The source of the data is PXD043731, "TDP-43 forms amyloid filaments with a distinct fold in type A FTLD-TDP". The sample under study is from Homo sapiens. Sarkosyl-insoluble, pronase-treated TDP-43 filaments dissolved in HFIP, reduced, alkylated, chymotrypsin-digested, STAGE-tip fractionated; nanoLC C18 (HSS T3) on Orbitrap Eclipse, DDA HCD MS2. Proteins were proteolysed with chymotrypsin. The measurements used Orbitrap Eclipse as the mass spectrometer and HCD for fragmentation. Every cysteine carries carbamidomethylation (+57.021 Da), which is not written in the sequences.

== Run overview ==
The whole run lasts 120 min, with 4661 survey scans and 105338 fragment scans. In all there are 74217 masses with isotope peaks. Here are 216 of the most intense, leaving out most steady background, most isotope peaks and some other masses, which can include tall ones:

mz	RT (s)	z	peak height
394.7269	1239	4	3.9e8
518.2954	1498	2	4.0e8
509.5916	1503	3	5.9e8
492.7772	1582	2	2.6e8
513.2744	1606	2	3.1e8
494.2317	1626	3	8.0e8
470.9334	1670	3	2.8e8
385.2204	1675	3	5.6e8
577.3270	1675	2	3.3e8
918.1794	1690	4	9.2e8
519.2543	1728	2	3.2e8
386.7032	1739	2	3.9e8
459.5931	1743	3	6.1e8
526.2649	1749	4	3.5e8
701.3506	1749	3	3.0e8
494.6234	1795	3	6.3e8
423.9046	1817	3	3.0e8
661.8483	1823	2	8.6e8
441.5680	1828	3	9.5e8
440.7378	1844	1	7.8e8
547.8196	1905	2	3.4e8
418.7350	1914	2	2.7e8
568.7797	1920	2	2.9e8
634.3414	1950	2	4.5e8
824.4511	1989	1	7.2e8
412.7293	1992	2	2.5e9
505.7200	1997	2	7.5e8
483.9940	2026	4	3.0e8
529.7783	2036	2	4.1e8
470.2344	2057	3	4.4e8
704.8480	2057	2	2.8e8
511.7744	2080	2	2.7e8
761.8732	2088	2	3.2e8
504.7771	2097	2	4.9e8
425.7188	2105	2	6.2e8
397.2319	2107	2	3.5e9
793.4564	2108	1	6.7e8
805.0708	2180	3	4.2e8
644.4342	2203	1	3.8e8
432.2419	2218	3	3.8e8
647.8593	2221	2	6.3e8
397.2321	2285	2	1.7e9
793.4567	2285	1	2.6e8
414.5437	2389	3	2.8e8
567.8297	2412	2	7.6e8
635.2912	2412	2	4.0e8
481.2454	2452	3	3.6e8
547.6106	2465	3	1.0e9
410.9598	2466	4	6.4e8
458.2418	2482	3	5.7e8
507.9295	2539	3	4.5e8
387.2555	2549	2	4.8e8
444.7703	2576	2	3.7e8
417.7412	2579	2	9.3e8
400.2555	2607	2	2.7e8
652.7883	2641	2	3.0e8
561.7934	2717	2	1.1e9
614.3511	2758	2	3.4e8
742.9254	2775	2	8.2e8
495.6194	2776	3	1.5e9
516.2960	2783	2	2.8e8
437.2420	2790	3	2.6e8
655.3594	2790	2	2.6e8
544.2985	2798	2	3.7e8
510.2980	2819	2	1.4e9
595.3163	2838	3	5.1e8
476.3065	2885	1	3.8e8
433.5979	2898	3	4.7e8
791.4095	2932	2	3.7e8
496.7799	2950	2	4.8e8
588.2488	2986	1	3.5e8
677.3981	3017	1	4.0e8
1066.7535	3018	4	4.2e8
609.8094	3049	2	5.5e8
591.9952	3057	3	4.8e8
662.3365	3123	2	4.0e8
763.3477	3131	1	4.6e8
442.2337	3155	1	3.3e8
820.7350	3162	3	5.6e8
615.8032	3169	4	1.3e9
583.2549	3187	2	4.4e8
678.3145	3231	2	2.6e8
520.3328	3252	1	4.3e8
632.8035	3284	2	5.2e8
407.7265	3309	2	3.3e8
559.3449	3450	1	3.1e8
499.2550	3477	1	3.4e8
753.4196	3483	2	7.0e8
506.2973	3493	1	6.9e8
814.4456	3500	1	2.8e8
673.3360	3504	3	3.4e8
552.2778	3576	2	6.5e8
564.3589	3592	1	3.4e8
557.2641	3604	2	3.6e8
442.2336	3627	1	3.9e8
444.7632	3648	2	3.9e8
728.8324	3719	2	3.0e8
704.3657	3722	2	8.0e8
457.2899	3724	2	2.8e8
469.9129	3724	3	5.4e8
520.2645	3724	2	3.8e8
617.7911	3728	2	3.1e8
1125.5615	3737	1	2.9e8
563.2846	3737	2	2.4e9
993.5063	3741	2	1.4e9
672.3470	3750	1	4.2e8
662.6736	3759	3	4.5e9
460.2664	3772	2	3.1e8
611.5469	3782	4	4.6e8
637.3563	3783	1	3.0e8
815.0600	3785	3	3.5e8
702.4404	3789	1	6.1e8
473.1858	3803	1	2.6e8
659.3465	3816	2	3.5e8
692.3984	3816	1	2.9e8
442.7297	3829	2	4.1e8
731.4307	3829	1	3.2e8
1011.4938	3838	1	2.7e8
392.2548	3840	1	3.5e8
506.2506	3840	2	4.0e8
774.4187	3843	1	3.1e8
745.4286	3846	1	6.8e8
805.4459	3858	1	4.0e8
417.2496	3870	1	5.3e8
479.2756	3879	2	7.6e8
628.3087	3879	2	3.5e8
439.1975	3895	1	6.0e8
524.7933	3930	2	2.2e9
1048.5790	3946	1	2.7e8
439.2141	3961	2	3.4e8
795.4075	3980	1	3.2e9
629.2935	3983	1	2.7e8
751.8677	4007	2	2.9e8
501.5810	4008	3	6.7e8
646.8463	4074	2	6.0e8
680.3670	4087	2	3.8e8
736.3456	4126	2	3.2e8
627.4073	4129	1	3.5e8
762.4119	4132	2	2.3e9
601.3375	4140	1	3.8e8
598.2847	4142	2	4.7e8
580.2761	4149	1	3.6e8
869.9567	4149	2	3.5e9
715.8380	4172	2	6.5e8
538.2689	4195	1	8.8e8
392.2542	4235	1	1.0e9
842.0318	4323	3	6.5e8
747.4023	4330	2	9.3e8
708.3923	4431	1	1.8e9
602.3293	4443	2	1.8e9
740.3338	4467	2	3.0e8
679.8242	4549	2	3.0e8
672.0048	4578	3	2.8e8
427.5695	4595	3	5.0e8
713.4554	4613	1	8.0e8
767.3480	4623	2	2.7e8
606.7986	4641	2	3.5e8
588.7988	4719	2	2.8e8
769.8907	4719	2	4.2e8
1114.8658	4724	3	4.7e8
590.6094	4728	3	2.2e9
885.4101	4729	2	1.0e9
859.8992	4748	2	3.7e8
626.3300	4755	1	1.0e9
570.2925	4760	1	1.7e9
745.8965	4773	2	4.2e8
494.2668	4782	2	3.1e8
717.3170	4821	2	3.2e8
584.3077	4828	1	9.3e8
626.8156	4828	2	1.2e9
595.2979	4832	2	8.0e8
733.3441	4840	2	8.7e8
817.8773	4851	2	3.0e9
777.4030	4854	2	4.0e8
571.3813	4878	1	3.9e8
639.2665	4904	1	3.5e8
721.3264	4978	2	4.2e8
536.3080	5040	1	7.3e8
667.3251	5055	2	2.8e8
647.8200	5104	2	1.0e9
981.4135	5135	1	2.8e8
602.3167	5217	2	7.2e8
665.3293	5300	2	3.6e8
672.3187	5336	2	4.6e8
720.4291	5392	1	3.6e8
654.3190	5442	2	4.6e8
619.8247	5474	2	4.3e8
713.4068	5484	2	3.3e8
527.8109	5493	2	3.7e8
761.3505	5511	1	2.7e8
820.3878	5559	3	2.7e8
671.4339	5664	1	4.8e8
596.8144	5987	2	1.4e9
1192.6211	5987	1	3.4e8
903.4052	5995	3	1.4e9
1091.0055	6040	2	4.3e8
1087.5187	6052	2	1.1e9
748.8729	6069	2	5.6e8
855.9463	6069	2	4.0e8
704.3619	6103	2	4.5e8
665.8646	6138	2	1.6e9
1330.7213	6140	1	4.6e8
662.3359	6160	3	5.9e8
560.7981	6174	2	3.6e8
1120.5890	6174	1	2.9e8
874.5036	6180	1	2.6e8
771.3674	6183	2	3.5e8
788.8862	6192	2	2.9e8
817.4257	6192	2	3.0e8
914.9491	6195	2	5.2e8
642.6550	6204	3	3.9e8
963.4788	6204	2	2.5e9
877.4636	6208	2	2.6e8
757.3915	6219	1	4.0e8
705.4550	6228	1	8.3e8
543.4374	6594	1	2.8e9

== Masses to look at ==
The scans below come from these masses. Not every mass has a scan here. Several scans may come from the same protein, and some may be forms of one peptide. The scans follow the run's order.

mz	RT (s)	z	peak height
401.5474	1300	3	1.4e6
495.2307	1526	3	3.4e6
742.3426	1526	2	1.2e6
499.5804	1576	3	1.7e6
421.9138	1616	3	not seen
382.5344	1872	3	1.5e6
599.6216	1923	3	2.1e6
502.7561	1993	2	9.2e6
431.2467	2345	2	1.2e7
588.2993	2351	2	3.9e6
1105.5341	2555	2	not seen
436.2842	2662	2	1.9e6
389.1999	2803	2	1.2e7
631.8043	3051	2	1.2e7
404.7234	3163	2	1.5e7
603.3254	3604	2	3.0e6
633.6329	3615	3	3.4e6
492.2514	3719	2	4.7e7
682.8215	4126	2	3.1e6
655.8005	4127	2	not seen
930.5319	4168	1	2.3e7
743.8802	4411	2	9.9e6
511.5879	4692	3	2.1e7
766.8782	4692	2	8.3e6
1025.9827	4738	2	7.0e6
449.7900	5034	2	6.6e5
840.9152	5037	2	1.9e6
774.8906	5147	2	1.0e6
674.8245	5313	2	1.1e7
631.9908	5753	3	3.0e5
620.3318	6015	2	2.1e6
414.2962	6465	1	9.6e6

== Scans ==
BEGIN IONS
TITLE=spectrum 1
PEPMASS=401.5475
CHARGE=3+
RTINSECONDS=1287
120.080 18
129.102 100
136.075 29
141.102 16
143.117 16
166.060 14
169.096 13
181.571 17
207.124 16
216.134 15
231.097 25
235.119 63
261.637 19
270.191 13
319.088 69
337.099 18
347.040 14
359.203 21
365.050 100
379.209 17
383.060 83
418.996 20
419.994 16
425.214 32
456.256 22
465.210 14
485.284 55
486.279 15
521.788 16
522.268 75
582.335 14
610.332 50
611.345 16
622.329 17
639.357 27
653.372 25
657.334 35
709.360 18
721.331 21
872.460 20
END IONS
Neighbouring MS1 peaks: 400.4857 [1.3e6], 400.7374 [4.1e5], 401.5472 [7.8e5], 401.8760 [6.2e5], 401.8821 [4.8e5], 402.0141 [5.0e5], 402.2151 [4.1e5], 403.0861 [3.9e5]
What each peak is: 425.214 is y3 +SRY, 522.268 is y4 +P, 261.637 is y4²⁺, 270.191 is b2 +LR, 456.256 is b4 +GE, 610.332 is b6 +PG, 136.075 is Y immonium
Interpretation: LRGEPGAPSRY (confidence 95%)
Further peaks fit a co-eluting peptide: IRSQPGVPHPD, charge 3, m/z 401.55; its peaks: 231.097 is y2, 465.210 is y4, 485.284 is b4, 582.335 is b5, 639.357 is b6

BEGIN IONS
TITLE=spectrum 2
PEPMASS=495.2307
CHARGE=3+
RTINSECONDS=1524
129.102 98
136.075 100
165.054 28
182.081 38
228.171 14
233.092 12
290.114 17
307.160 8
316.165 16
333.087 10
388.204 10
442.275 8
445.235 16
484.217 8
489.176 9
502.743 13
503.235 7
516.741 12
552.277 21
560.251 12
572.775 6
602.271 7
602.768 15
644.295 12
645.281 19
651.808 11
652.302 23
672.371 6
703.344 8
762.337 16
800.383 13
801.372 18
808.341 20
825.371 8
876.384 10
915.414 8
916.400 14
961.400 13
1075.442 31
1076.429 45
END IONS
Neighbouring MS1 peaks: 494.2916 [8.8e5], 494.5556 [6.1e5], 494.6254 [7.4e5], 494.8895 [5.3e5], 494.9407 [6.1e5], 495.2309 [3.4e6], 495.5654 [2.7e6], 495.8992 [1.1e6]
What each peak is: 182.081 is y1 +Y, 825.371 is y7, 228.171 is b2 +VK, 388.204 is b3 +C, 503.235 is b4 +D, 560.251 is b5 +G, 516.741 is b9²⁺, 651.808 is b12²⁺ +VGN, 808.341 is y7-NH3, 333.087 is int CDG, 136.075 is Y immonium
Interpretation: VKCDGVGRCVGNY (confidence 99%)

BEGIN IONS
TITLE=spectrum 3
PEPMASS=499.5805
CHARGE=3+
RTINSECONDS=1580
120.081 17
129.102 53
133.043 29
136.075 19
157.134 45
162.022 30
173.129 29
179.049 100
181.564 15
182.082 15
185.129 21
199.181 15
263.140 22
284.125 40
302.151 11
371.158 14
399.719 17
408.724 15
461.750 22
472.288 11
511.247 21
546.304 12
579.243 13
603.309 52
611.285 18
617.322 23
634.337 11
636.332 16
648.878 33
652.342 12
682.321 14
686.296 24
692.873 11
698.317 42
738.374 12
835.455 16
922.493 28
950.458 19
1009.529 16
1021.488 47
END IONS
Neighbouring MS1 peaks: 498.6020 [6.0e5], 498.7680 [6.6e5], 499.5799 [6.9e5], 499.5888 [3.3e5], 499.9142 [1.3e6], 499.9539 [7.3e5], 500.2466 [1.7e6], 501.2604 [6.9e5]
What each peak is: 179.049 is y1 +C, 185.129 is b2 +AI, 835.455 is b9, 922.493 is b10 +S, 461.750 is b10²⁺, 603.309 is b13²⁺ +PAD, 157.134 is a2, 284.125 is int PAD, 371.158 is int SPAD, 133.043 is C(cam) immonium
Interpretation: AIAGGRTHASPADLC (confidence 90%)

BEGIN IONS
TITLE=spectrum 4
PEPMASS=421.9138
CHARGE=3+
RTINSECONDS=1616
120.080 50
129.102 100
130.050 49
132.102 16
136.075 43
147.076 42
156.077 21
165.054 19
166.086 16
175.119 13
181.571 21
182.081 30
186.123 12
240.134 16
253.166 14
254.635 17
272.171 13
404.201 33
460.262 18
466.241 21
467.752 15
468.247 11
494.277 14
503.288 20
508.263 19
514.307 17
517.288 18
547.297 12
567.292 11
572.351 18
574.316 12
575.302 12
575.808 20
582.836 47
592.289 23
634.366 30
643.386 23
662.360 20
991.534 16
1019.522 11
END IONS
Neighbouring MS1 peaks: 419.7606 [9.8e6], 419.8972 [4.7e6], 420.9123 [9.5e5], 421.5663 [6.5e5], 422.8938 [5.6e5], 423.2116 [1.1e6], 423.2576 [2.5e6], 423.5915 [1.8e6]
What each peak is: 132.102 is y1 +L, 572.351 is y5, 643.386 is y6 +A, 514.307 is y9²⁺ +RDL, 582.836 is y10²⁺ +H, 508.263 is b4, 254.635 is b4²⁺, 460.262 is b8²⁺, 517.288 is b9²⁺ +N, 574.316 is y10-NH3²⁺
Interpretation: VHRDLAARNVL (confidence 95%)

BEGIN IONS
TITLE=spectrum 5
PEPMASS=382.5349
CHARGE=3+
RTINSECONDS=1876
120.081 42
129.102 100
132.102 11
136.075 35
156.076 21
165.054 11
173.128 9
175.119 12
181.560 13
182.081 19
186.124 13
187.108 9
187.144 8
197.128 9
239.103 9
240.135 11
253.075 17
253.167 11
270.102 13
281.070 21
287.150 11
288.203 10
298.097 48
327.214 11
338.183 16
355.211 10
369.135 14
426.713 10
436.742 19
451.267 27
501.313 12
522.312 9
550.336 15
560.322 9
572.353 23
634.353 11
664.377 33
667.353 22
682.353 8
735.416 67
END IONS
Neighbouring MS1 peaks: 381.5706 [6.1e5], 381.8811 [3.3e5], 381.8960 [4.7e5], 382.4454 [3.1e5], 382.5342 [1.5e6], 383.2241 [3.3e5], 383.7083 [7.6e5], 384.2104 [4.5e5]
What each peak is: 182.081 is y1 +Y, 338.183 is y2 +R, 451.267 is y3 +I, 550.336 is y4 +V, 664.377 is y5 +N, 735.416 is y6 +A, 436.742 is y7²⁺ +H, 369.135 is int CHA, 136.075 is Y immonium
Interpretation: ICHANVIRY (confidence 99%)

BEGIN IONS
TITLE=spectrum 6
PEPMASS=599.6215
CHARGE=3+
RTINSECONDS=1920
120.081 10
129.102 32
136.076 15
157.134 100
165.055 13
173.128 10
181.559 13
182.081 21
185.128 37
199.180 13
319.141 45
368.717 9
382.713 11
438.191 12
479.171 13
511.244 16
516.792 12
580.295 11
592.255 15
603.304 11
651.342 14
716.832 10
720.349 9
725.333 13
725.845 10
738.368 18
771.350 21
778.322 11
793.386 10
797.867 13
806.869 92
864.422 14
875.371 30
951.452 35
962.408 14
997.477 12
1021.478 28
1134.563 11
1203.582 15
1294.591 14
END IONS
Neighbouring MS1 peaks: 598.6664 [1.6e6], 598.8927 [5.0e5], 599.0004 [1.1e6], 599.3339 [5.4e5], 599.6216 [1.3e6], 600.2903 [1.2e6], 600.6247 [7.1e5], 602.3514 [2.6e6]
Relative to scan 3, the neutral mass is about 300.12 Da heavier. Shared peaks include that scan's b2 and b13²⁺. Moved by the same mass: that scan's y1 to 479.171 (y3 here).
What each peak is: 182.081 is y1 +Y, 319.141 is y2 +H, 479.171 is y3 +C, 592.255 is y4 +L, 778.322 is y6 +AD, 875.371 is y7 +P, 438.191 is y7²⁺, 962.408 is y8 +S, 771.350 is y14²⁺, 806.869 is y15²⁺ +A, 185.128 is b2 +AI, 382.713 is b8²⁺, 603.304 is b13²⁺, 797.867 is y15-H2O²⁺, 157.134 is a2, 136.076 is Y immonium
Interpretation: AIAGGRTHASPADLCHY (confidence 99%)

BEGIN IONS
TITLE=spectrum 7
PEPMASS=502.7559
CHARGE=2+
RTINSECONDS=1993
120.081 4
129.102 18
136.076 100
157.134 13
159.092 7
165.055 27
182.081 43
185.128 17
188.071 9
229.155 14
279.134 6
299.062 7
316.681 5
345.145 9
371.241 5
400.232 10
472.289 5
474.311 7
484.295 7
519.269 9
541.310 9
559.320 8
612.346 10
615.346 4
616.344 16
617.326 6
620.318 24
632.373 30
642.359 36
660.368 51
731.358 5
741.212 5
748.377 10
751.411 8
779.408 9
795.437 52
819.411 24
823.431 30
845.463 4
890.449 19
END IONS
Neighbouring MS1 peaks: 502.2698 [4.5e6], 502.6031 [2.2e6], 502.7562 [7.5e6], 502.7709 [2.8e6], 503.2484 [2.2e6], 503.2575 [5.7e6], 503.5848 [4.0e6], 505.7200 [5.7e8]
What each peak is: 182.081 is y1 +Y, 345.145 is y2 +Y, 371.241 is b3 +RTI, 472.289 is b4 +T, 559.320 is b5 +S, 660.368 is b6 +T, 823.431 is b7 +Y, 541.310 is b5-H2O, 642.359 is b6-H2O, 632.373 is a6, 795.437 is a7, 136.076 is Y immonium
Interpretation: RTITSTYY (confidence 99%)

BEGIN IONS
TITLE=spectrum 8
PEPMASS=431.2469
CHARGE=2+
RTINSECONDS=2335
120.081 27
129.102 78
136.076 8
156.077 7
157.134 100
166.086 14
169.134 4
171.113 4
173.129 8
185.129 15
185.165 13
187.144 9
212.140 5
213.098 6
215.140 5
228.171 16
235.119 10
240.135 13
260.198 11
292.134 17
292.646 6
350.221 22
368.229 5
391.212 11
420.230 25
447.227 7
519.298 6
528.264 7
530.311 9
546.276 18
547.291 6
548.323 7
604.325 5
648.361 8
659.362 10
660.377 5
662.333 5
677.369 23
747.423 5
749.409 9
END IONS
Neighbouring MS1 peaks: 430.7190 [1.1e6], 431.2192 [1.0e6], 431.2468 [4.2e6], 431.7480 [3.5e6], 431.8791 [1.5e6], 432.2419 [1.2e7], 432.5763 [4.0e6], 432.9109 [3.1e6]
What each peak is: 260.198 is y2 +LK, 420.230 is y3 +C, 548.323 is y4 +K, 677.369 is y5 +E, 185.129 is b2 +AL, 129.102 is y1-H2O, 530.311 is y4-H2O, 659.362 is y5-H2O, 292.646 is b5-H2O²⁺, 157.134 is a2
Interpretation: ALEKCLK (confidence 60%) / AIGTVKCL (confidence 20%)
More than one sequence is compatible with the scan.

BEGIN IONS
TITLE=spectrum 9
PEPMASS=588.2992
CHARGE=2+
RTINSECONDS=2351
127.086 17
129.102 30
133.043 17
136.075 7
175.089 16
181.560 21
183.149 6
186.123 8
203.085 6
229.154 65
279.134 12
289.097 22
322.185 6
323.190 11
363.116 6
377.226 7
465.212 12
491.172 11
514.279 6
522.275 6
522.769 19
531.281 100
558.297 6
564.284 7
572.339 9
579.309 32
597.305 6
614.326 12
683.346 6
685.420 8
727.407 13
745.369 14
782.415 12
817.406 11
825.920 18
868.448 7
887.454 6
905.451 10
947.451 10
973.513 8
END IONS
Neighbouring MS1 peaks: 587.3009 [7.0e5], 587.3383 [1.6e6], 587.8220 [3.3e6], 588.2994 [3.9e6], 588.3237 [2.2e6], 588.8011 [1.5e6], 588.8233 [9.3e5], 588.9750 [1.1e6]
What each peak is: 229.154 is y2 +PL, 572.339 is y5 +KSQ, 685.420 is y6 +I, 973.513 is y8 +CQ, 203.085 is b2 +AM, 363.116 is b3 +C, 491.172 is b4 +Q, 947.451 is b8, 175.089 is a2, 133.043 is C(cam) immonium
Interpretation: AMCQIKSQPL (confidence 99%)

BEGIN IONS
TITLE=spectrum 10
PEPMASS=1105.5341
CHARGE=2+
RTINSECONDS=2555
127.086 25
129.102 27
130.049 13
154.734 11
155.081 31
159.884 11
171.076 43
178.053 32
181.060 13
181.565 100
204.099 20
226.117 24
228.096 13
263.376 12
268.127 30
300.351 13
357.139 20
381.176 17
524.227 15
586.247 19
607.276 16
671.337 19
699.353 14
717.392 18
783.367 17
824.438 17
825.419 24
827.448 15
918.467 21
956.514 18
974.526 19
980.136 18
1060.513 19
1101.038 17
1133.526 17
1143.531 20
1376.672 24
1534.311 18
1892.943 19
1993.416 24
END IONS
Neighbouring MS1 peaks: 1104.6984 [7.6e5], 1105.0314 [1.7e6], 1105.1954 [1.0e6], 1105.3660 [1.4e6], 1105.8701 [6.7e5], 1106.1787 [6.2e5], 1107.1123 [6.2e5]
What each peak is: no assignments
Interpretation: unknown

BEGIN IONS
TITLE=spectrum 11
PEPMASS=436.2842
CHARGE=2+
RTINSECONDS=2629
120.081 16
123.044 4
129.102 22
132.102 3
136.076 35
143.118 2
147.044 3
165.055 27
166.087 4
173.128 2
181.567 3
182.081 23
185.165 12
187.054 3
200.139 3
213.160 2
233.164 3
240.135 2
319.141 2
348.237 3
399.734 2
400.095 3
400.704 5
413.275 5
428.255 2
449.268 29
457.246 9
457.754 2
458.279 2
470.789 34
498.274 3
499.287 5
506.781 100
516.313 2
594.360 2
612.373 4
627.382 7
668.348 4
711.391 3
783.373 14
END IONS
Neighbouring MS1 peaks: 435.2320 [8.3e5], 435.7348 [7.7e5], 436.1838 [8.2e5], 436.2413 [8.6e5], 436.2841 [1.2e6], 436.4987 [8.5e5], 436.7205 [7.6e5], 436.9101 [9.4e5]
What each peak is: 132.102 is y1 +I, 499.287 is b4, 627.382 is b5 +K, 240.135 is b2-H2O
Interpretation: KEIQKLI (confidence 50%) / KGLEAKLL (confidence 10%)
More than one sequence is compatible with the scan.

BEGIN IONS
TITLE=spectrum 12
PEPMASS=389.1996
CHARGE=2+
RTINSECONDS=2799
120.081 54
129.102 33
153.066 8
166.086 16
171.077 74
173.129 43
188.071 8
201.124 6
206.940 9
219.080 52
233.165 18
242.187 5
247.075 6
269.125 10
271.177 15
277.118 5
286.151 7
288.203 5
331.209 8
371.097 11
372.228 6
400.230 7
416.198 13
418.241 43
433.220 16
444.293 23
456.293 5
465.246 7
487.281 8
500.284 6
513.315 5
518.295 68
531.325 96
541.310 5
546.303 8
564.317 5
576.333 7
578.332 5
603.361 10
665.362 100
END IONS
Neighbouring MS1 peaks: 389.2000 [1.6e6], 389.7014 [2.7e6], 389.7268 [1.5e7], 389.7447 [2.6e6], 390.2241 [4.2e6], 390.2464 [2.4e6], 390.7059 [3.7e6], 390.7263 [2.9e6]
What each peak is: 288.203 is y2 +RL, 444.293 is y4 +GV, 531.325 is y5 +S, 247.075 is b2 +DM, 271.177 is y2-NH3, 513.315 is y5-H2O, 219.080 is a2, 400.230 is int SGVR
Interpretation: DMSGVRL (confidence 95%)

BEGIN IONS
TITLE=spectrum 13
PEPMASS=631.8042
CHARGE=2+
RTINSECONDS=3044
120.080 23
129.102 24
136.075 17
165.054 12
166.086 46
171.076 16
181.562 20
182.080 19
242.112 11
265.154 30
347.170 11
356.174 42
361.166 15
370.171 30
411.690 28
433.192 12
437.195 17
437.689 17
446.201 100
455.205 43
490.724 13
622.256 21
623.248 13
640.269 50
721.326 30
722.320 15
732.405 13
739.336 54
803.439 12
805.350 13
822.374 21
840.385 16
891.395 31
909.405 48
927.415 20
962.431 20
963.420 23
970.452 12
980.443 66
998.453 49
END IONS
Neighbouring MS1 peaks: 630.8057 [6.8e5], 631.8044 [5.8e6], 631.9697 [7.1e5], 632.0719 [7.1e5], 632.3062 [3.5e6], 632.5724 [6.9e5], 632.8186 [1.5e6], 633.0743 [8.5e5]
What each peak is: 166.086 is y1 +F, 265.154 is y2 +V, 640.269 is b6, 739.336 is b7 +V, 370.171 is b7²⁺, 840.385 is b8 +T, 927.415 is b9 +S, 998.453 is b10 +A, 622.256 is b6-H2O, 721.326 is b7-H2O, 361.166 is b7-H2O²⁺, 822.374 is b8-H2O, 411.690 is b8-H2O²⁺, 909.405 is b9-H2O, 455.205 is b9-H2O²⁺, 980.443 is b10-H2O, 490.724 is b10-H2O²⁺, 970.452 is a10, 120.080 is F immonium
Interpretation: QGHTDTVTSAVF (confidence 99%)

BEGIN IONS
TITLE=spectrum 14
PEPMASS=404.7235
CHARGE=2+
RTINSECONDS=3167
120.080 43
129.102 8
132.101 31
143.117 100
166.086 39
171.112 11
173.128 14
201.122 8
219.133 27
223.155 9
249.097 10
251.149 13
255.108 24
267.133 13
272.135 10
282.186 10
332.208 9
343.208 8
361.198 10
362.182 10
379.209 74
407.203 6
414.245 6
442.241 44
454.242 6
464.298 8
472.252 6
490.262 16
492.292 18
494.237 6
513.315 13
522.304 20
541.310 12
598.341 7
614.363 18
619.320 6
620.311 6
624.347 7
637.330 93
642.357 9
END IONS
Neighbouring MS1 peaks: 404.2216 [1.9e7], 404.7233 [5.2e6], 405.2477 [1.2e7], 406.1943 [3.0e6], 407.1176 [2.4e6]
What each peak is: 166.086 is y1 +F, 267.133 is y2 +T, 522.304 is y4 +RV, 637.330 is y5 +D, 171.112 is b2 +GL, 442.241 is b4 +DR, 541.310 is b5 +V, 642.357 is b6 +T, 619.320 is y5-H2O, 624.347 is b6-H2O, 143.117 is a2, 414.245 is a4, 513.315 is a5, 614.363 is a6, 173.128 is int VT-CO, 201.122 is int VT, 272.135 is int DR, 472.252 is int DRVT, 120.080 is F immonium
Interpretation: GLDRVTF via the M+1 peak (confidence 99%)

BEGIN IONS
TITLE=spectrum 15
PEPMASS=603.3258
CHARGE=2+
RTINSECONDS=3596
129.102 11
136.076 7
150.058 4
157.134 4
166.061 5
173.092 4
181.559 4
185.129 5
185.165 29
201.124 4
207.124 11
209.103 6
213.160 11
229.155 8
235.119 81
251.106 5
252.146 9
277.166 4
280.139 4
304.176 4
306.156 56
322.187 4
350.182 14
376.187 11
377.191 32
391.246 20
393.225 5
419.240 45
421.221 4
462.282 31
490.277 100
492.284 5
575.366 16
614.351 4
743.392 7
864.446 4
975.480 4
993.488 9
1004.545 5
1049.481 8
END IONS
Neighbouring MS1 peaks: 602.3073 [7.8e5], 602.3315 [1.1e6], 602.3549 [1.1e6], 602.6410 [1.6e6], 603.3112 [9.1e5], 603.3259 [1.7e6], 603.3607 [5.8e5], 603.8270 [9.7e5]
What each peak is: 150.058 is y1 +M, 251.106 is y2 +T, 492.284 is y4 +KI, 864.446 is y8, 993.488 is y9 +E, 213.160 is b2 +IV, 975.480 is y9-H2O, 185.165 is a2
Interpretation: IVESGEVKITM (confidence 90%)

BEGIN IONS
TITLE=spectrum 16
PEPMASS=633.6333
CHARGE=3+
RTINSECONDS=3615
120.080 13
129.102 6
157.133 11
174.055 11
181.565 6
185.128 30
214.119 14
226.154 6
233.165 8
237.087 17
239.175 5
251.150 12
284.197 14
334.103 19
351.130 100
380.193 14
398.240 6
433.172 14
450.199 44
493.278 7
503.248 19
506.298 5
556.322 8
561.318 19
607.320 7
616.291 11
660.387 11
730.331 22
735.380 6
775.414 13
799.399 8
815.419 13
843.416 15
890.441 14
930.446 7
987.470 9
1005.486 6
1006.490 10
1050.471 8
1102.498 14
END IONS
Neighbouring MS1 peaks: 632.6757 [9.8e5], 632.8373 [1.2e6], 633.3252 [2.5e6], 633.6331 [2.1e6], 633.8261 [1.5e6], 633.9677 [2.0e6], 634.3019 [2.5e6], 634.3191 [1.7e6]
What each peak is: 561.318 is y4, 660.387 is y5 +V, 775.414 is y6 +D, 890.441 is y7 +D, 1050.471 is y8 +C, 251.150 is b2 +LH, 380.193 is b3 +E, 493.278 is b4 +I, 607.320 is b5 +N, 735.380 is b6 +Q
Interpretation: LHEINQNCDDVCRIL (confidence 99%)

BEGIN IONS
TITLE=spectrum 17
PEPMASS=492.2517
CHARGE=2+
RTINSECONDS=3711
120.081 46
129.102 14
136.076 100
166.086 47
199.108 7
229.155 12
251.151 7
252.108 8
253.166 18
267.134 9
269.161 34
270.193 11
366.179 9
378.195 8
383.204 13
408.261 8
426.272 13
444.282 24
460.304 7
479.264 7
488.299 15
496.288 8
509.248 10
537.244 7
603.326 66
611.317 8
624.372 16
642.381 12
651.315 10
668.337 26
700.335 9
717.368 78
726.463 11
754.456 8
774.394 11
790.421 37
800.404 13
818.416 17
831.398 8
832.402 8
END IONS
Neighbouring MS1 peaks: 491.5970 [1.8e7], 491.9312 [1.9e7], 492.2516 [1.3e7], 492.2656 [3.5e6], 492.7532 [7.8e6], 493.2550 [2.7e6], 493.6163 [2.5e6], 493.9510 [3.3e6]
What each peak is: 166.086 is y1 +F, 267.134 is y2 +T, 270.193 is b2 +LR, 488.299 is b4 +FA, 603.326 is b5 +D, 717.368 is b6 +N, 818.416 is b7 +T, 253.166 is b2-NH3, 700.335 is b6-NH3, 800.404 is b7-H2O, 460.304 is a4, 790.421 is a7, 120.081 is F immonium
Interpretation: LRFADNTF (confidence 99%)
Further peaks fit a co-eluting peptide: KLTTPTYGDLNHL, charge 3, m/z 491.60; its peaks: 269.161 is y2, 383.204 is y3, 444.282 is b4, 496.288 is y4, 611.317 is y5, 642.381 is b6, 668.337 is y6, 831.398 is y7

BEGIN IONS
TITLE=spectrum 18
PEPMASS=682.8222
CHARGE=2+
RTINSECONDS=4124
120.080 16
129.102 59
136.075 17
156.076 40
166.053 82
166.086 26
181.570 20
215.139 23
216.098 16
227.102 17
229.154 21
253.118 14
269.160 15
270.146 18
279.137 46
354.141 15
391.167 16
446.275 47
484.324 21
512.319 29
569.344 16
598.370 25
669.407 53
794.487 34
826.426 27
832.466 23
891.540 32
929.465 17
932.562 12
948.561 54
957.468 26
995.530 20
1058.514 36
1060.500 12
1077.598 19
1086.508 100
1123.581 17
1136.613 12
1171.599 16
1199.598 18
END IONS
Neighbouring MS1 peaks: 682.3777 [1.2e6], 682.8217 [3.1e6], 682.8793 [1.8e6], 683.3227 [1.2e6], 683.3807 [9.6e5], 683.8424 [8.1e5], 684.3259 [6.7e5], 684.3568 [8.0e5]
What each peak is: 166.053 is y1 +M(ox), 279.137 is y2 +I, 512.319 is b4, 569.344 is b5 +G, 826.426 is b7 +PC, 957.468 is b8 +M, 1086.508 is b9 +E, 1199.598 is b10 +I, 215.139 is y2-CH4SO, 484.324 is a4, 929.465 is a8, 1058.514 is a9, 1171.599 is a10
Interpretation: ERLLGPCMEIM(ox) (confidence 99%)

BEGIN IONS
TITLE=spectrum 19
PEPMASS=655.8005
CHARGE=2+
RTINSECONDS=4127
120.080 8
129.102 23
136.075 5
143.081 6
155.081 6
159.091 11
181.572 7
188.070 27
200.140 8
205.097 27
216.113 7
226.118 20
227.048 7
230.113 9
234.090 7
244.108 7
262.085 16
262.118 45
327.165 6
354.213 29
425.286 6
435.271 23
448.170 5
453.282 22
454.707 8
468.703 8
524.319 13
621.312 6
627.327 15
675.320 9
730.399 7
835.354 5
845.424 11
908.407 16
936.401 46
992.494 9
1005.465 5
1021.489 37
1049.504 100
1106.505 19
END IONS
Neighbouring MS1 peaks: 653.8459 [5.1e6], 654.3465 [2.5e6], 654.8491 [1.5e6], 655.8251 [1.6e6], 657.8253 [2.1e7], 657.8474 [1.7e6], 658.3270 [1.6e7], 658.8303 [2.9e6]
What each peak is: 205.097 is y1 +W, 262.118 is y2 +G, 730.399 is y6, 845.424 is y7 +D, 992.494 is y8 +F, 262.085 is b2 +TC, 936.401 is b8, 468.703 is b8²⁺, 1106.505 is b10 +IG, 244.108 is y2-H2O, 234.090 is a2, 908.407 is a8, 120.080 is F immonium, 159.091 is W immonium
Interpretation: TCGFDRQAIGW (confidence 99%)

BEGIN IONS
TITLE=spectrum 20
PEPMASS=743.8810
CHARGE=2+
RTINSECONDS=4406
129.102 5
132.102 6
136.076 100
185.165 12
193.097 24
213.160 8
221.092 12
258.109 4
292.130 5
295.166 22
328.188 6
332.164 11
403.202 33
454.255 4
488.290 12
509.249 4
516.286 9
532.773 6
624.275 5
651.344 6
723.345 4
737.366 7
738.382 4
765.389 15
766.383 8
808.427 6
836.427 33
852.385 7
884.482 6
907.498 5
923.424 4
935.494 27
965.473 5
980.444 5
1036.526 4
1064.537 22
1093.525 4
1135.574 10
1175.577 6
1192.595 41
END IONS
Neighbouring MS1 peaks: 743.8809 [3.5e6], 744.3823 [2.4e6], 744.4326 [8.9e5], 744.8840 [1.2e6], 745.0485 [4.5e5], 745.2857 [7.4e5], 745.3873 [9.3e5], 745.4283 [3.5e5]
What each peak is: 132.102 is y1 +L, 295.166 is y2 +Y, 213.160 is b2 +VL, 328.188 is b3 +D, 651.344 is b6 +VSH, 765.389 is b7 +N, 836.427 is b8 +A, 935.494 is b9 +V, 1064.537 is b10 +E, 532.773 is b10²⁺, 1135.574 is b11 +A, 1192.595 is b12 +G, 1175.577 is b12-NH3, 185.165 is a2, 808.427 is a8, 907.498 is a9, 193.097 is int GY-CO, 221.092 is int GY, 258.109 is int EAG, 292.130 is int AGY, 136.076 is Y immonium
Interpretation: VLDVSHNAVEAGYL (confidence 99%)

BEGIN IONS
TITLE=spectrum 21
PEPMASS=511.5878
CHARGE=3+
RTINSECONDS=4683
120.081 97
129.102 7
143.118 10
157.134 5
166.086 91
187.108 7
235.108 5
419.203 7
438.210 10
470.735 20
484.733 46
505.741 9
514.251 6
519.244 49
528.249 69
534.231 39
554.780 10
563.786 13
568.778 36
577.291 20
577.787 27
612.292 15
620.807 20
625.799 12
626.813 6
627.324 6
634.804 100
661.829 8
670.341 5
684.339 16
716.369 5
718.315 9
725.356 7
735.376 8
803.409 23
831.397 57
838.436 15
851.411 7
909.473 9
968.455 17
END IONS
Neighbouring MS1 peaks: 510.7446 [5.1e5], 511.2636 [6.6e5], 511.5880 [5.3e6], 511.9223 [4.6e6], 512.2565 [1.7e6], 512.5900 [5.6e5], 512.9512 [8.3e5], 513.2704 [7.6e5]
What each peak is: 166.086 is y1 +F, 419.203 is b3 +DFR, 534.231 is b4 +D, 718.315 is b6 +PS, 831.397 is b7 +I, 968.455 is b8 +H, 484.733 is b8²⁺, 528.249 is b9²⁺ +S, 577.787 is b10²⁺ +V, 634.804 is b11²⁺ +N, 684.339 is b12²⁺ +V, 519.244 is b9-H2O²⁺, 568.778 is b10-H2O²⁺, 625.799 is b11-H2O²⁺, 235.108 is a2, 803.409 is a7, 187.108 is int SV, 438.210 is int HSVN, 120.081 is F immonium
Interpretation: DFRDPSIHSVNVF (confidence 99%)

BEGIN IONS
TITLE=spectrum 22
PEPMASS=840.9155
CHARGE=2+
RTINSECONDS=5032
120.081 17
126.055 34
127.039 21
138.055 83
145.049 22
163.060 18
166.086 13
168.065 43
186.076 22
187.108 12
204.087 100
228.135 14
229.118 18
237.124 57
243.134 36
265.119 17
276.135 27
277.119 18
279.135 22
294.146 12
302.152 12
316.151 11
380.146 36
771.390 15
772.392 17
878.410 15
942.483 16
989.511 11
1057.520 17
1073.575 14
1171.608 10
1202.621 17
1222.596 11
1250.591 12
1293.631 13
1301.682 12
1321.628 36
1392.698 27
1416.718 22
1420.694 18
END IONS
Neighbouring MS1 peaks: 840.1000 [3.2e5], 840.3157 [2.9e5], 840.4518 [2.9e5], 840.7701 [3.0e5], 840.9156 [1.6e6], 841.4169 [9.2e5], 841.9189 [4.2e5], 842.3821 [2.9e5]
What each peak is: 1073.575 is y10, 1202.621 is y11 +E, 1301.682 is y12 +V, 1416.718 is y13 +D, 265.119 is b2 +TY, 380.146 is b3 +D, 878.410 is b7, 1250.591 is b11, 1321.628 is b12 +A, 1420.694 is b13 +V, 243.134 is y2-H2O, 237.124 is a2, 1222.596 is a11, 1293.631 is a12, 1392.698 is a13, 276.135 is int GFA, 302.152 is int PGF, 120.081 is F immonium
Interpretation: TYDVENRPGFAAVEL (confidence 99%)

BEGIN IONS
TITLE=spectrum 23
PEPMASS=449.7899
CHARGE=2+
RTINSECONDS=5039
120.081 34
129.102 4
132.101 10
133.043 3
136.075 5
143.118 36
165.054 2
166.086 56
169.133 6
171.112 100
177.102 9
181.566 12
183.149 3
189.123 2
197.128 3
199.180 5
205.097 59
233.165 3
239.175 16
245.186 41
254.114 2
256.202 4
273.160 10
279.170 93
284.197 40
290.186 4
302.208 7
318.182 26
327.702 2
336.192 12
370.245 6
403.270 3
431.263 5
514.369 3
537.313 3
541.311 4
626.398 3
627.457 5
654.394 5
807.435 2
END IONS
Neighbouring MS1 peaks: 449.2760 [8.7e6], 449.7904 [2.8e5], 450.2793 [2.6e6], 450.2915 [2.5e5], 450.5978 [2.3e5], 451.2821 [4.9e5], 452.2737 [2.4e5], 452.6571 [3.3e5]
What each peak is: 132.101 is y1 +L, 245.186 is y2 +L, 514.369 is y4 +RI, 197.128 is b2 +VP, 541.311 is b5 +STR, 654.394 is b6 +I, 327.702 is b6²⁺, 169.133 is a2, 626.398 is a6
Interpretation: VPSTRILL (confidence 25%) / VGDILRLL (confidence 15%) / LAEARLLL (confidence 10%)
More than one sequence is compatible with the scan.

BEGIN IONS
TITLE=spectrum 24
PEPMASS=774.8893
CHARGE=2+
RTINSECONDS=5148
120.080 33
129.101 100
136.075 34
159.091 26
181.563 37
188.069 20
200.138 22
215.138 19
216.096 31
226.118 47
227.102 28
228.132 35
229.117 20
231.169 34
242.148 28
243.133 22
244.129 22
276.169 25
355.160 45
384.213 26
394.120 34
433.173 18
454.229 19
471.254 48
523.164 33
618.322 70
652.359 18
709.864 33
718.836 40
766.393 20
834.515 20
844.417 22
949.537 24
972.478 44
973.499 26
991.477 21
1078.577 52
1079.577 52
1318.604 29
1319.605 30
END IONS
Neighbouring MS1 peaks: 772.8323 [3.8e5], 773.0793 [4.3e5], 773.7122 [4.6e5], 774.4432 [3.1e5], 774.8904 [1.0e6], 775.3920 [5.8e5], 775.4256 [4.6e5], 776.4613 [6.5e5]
What each peak is: 231.169 is y2 +VL, 276.169 is b2 +FK, 618.322 is b5 +NLD, 844.417 is b7 +PE, 972.478 is b8 +Q, 1318.604 is b11 +MSQ, 120.080 is F immonium, 1319.605 is b11 13C
Interpretation: FKNLDPEQMSQVL (confidence 90%)

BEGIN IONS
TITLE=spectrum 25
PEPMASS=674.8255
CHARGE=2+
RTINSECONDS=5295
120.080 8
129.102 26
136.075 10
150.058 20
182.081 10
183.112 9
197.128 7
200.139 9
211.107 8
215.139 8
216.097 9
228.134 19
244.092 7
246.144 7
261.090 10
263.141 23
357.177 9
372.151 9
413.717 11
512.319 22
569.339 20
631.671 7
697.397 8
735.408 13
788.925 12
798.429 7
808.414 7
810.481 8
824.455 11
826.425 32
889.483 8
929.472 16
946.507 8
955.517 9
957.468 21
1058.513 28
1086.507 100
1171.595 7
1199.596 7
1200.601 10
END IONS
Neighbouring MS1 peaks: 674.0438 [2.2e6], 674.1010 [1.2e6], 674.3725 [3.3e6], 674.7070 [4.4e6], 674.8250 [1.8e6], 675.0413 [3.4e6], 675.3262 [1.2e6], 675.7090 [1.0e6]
Against scan 18, the neutral mass is about 15.99 Da lighter. Recurring here: scan 18's b4, b5, b7, b8, b9 and b10. Shifted by that mass: that scan's y1 to 150.058, y2 to 263.141.
What each peak is: 150.058 is y1 +M, 263.141 is y2 +I, 512.319 is b4, 569.339 is b5 +G, 826.425 is b7 +PC, 413.717 is b7²⁺, 957.468 is b8 +M, 1086.507 is b9 +E, 1199.596 is b10 +I, 808.414 is b7-H2O, 798.429 is a7, 929.472 is a8, 1058.513 is a9, 1171.595 is a10, 261.090 is int ME, 1200.601 is b10 13C
Interpretation: ERLLGPCMEIM (confidence 99%)

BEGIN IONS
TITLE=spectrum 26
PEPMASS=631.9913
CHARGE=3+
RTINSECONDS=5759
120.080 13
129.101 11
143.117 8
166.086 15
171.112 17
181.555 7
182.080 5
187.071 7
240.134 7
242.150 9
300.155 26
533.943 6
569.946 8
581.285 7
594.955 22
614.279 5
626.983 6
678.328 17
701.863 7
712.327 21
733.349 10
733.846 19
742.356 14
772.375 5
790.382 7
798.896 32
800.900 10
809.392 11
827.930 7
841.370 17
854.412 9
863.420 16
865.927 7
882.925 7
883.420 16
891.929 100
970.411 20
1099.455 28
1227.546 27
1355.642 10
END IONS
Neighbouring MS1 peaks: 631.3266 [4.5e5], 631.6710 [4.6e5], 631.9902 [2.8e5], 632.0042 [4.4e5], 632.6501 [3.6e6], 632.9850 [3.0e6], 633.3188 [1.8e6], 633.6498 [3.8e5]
What each peak is: no assignments
Interpretation: no peptide assigned
Part of the spectrum fits: LGELQKKEEEMRQMF, charge 3, m/z 632.65; its peaks: 166.086 is y1, 171.112 is b2, 300.155 is b3, 581.285 is y4, 712.327 is y5, 841.370 is y6, 970.411 is y7, 1099.455 is y8, 1227.546 is y9, 1355.642 is y10

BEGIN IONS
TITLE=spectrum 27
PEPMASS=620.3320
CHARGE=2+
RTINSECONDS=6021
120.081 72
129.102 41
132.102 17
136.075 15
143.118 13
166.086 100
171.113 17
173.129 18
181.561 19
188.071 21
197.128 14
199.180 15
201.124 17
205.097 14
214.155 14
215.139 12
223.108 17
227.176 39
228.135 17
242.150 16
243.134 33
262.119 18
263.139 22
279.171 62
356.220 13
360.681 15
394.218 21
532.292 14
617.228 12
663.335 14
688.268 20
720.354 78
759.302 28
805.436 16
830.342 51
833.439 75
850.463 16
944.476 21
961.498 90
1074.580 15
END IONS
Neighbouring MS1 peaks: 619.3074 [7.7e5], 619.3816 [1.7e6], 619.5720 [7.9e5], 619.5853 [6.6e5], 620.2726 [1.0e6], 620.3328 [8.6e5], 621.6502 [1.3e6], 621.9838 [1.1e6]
What each peak is: 166.086 is y1 +F, 279.171 is y2 +L, 532.292 is b5, 663.335 is b6 +M, 720.354 is b7 +G, 360.681 is b7²⁺, 833.439 is b8 +I, 961.498 is b9 +Q, 1074.580 is b10 +L, 944.476 is b9-NH3, 143.118 is int GI-CO, 171.113 is int GI, 214.155 is int IQ-CO, 242.150 is int IQ, 120.081 is F immonium
Interpretation: KFAGQMGIQLF (confidence 99%)

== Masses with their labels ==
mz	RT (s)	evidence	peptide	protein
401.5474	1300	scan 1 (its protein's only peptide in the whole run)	LRGEPGAPSRY	C6orf47 (rests on one peptide)
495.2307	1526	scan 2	VKCDGVGRCVGNY	PRKAR2B
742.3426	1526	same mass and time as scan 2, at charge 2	VKCDGVGRCVGNY	PRKAR2B
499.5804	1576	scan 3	AIAGGRTHASPADLC	SYK
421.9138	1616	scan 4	VHRDLAARNVL	SYK (or a close relative)
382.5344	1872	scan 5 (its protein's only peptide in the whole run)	ICHANVIRY	PGAM5 (rests on one peptide)
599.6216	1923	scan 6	AIAGGRTHASPADLCHY	SYK
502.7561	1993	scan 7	RTITSTYY	RAB35
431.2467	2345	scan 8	ALEKCLK (uncertain)	-
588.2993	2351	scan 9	AMCQIKSQPL	SEC24B
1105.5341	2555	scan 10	unknown	-
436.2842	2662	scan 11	KEIQKLI (only a guess)	-
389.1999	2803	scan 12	DMSGVRL	WDR37
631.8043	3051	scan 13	QGHTDTVTSAVF	WDR37
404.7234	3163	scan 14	GLDRVTF via the M+1 peak	PRKAR2B (or a close relative)
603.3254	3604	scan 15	IVESGEVKITM	PRKAR2B
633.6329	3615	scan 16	LHEINQNCDDVCRIL	RAB35
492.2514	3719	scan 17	LRFADNTF	RAB35
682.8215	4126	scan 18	ERLLGPCMEIM(ox)	PRKAR2B
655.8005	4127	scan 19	TCGFDRQAIGW	WDR37
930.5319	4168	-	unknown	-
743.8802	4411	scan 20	VLDVSHNAVEAGYL	SEC24B
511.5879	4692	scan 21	DFRDPSIHSVNVF	WDR37
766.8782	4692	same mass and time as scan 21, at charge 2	DFRDPSIHSVNVF	WDR37
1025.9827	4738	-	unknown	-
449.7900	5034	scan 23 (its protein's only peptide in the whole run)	VPSTRILL (only a guess)	RAD51D, if the peptide is right (rests on one peptide)
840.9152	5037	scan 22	TYDVENRPGFAAVEL	SYK
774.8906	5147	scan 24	FKNLDPEQMSQVL	PRKAR2B
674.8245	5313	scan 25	ERLLGPCMEIM	PRKAR2B
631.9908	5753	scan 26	unknown	-
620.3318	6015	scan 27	KFAGQMGIQLF	RAB35
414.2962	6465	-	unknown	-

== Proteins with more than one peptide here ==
- Scans 2, 14, 15, 18, 24 and 25: 5 peptides of cAMP-dependent protein kinase type II-beta regulatory subunit (PRKAR2B, P31323). These scans cover residues 155-167, 203-215, 246-252, 315-325 and 382-392 of its 418 residues. 1 of the peptides could also come from a close relative.
- Scans 3, 4, 6 and 22: 4 peptides of Tyrosine-protein kinase SYK (SYK, P43405). These scans cover residues 75-91, 491-501 and 610-624 of its 635 residues. 1 of the peptides could also come from a close relative.
- Scans 7, 16, 17 and 27: 4 peptides of Ras-related protein Rab-35 (RAB35, Q15286). These scans cover residues 26-33, 71-78, 103-117 and 137-147 of its 201 residues.
- Scans 9 and 20: 2 peptides of Protein transport protein Sec24B (SEC24B, O95487). These scans cover residues 683-696 and 1101-1110 of its 1268 residues.
- Scans 12, 13, 19 and 21: 4 peptides of WD repeat-containing protein 37 (WDR37, Q9Y2I8). These scans cover residues 351-375, 436-442 and 473-483 of its 494 residues.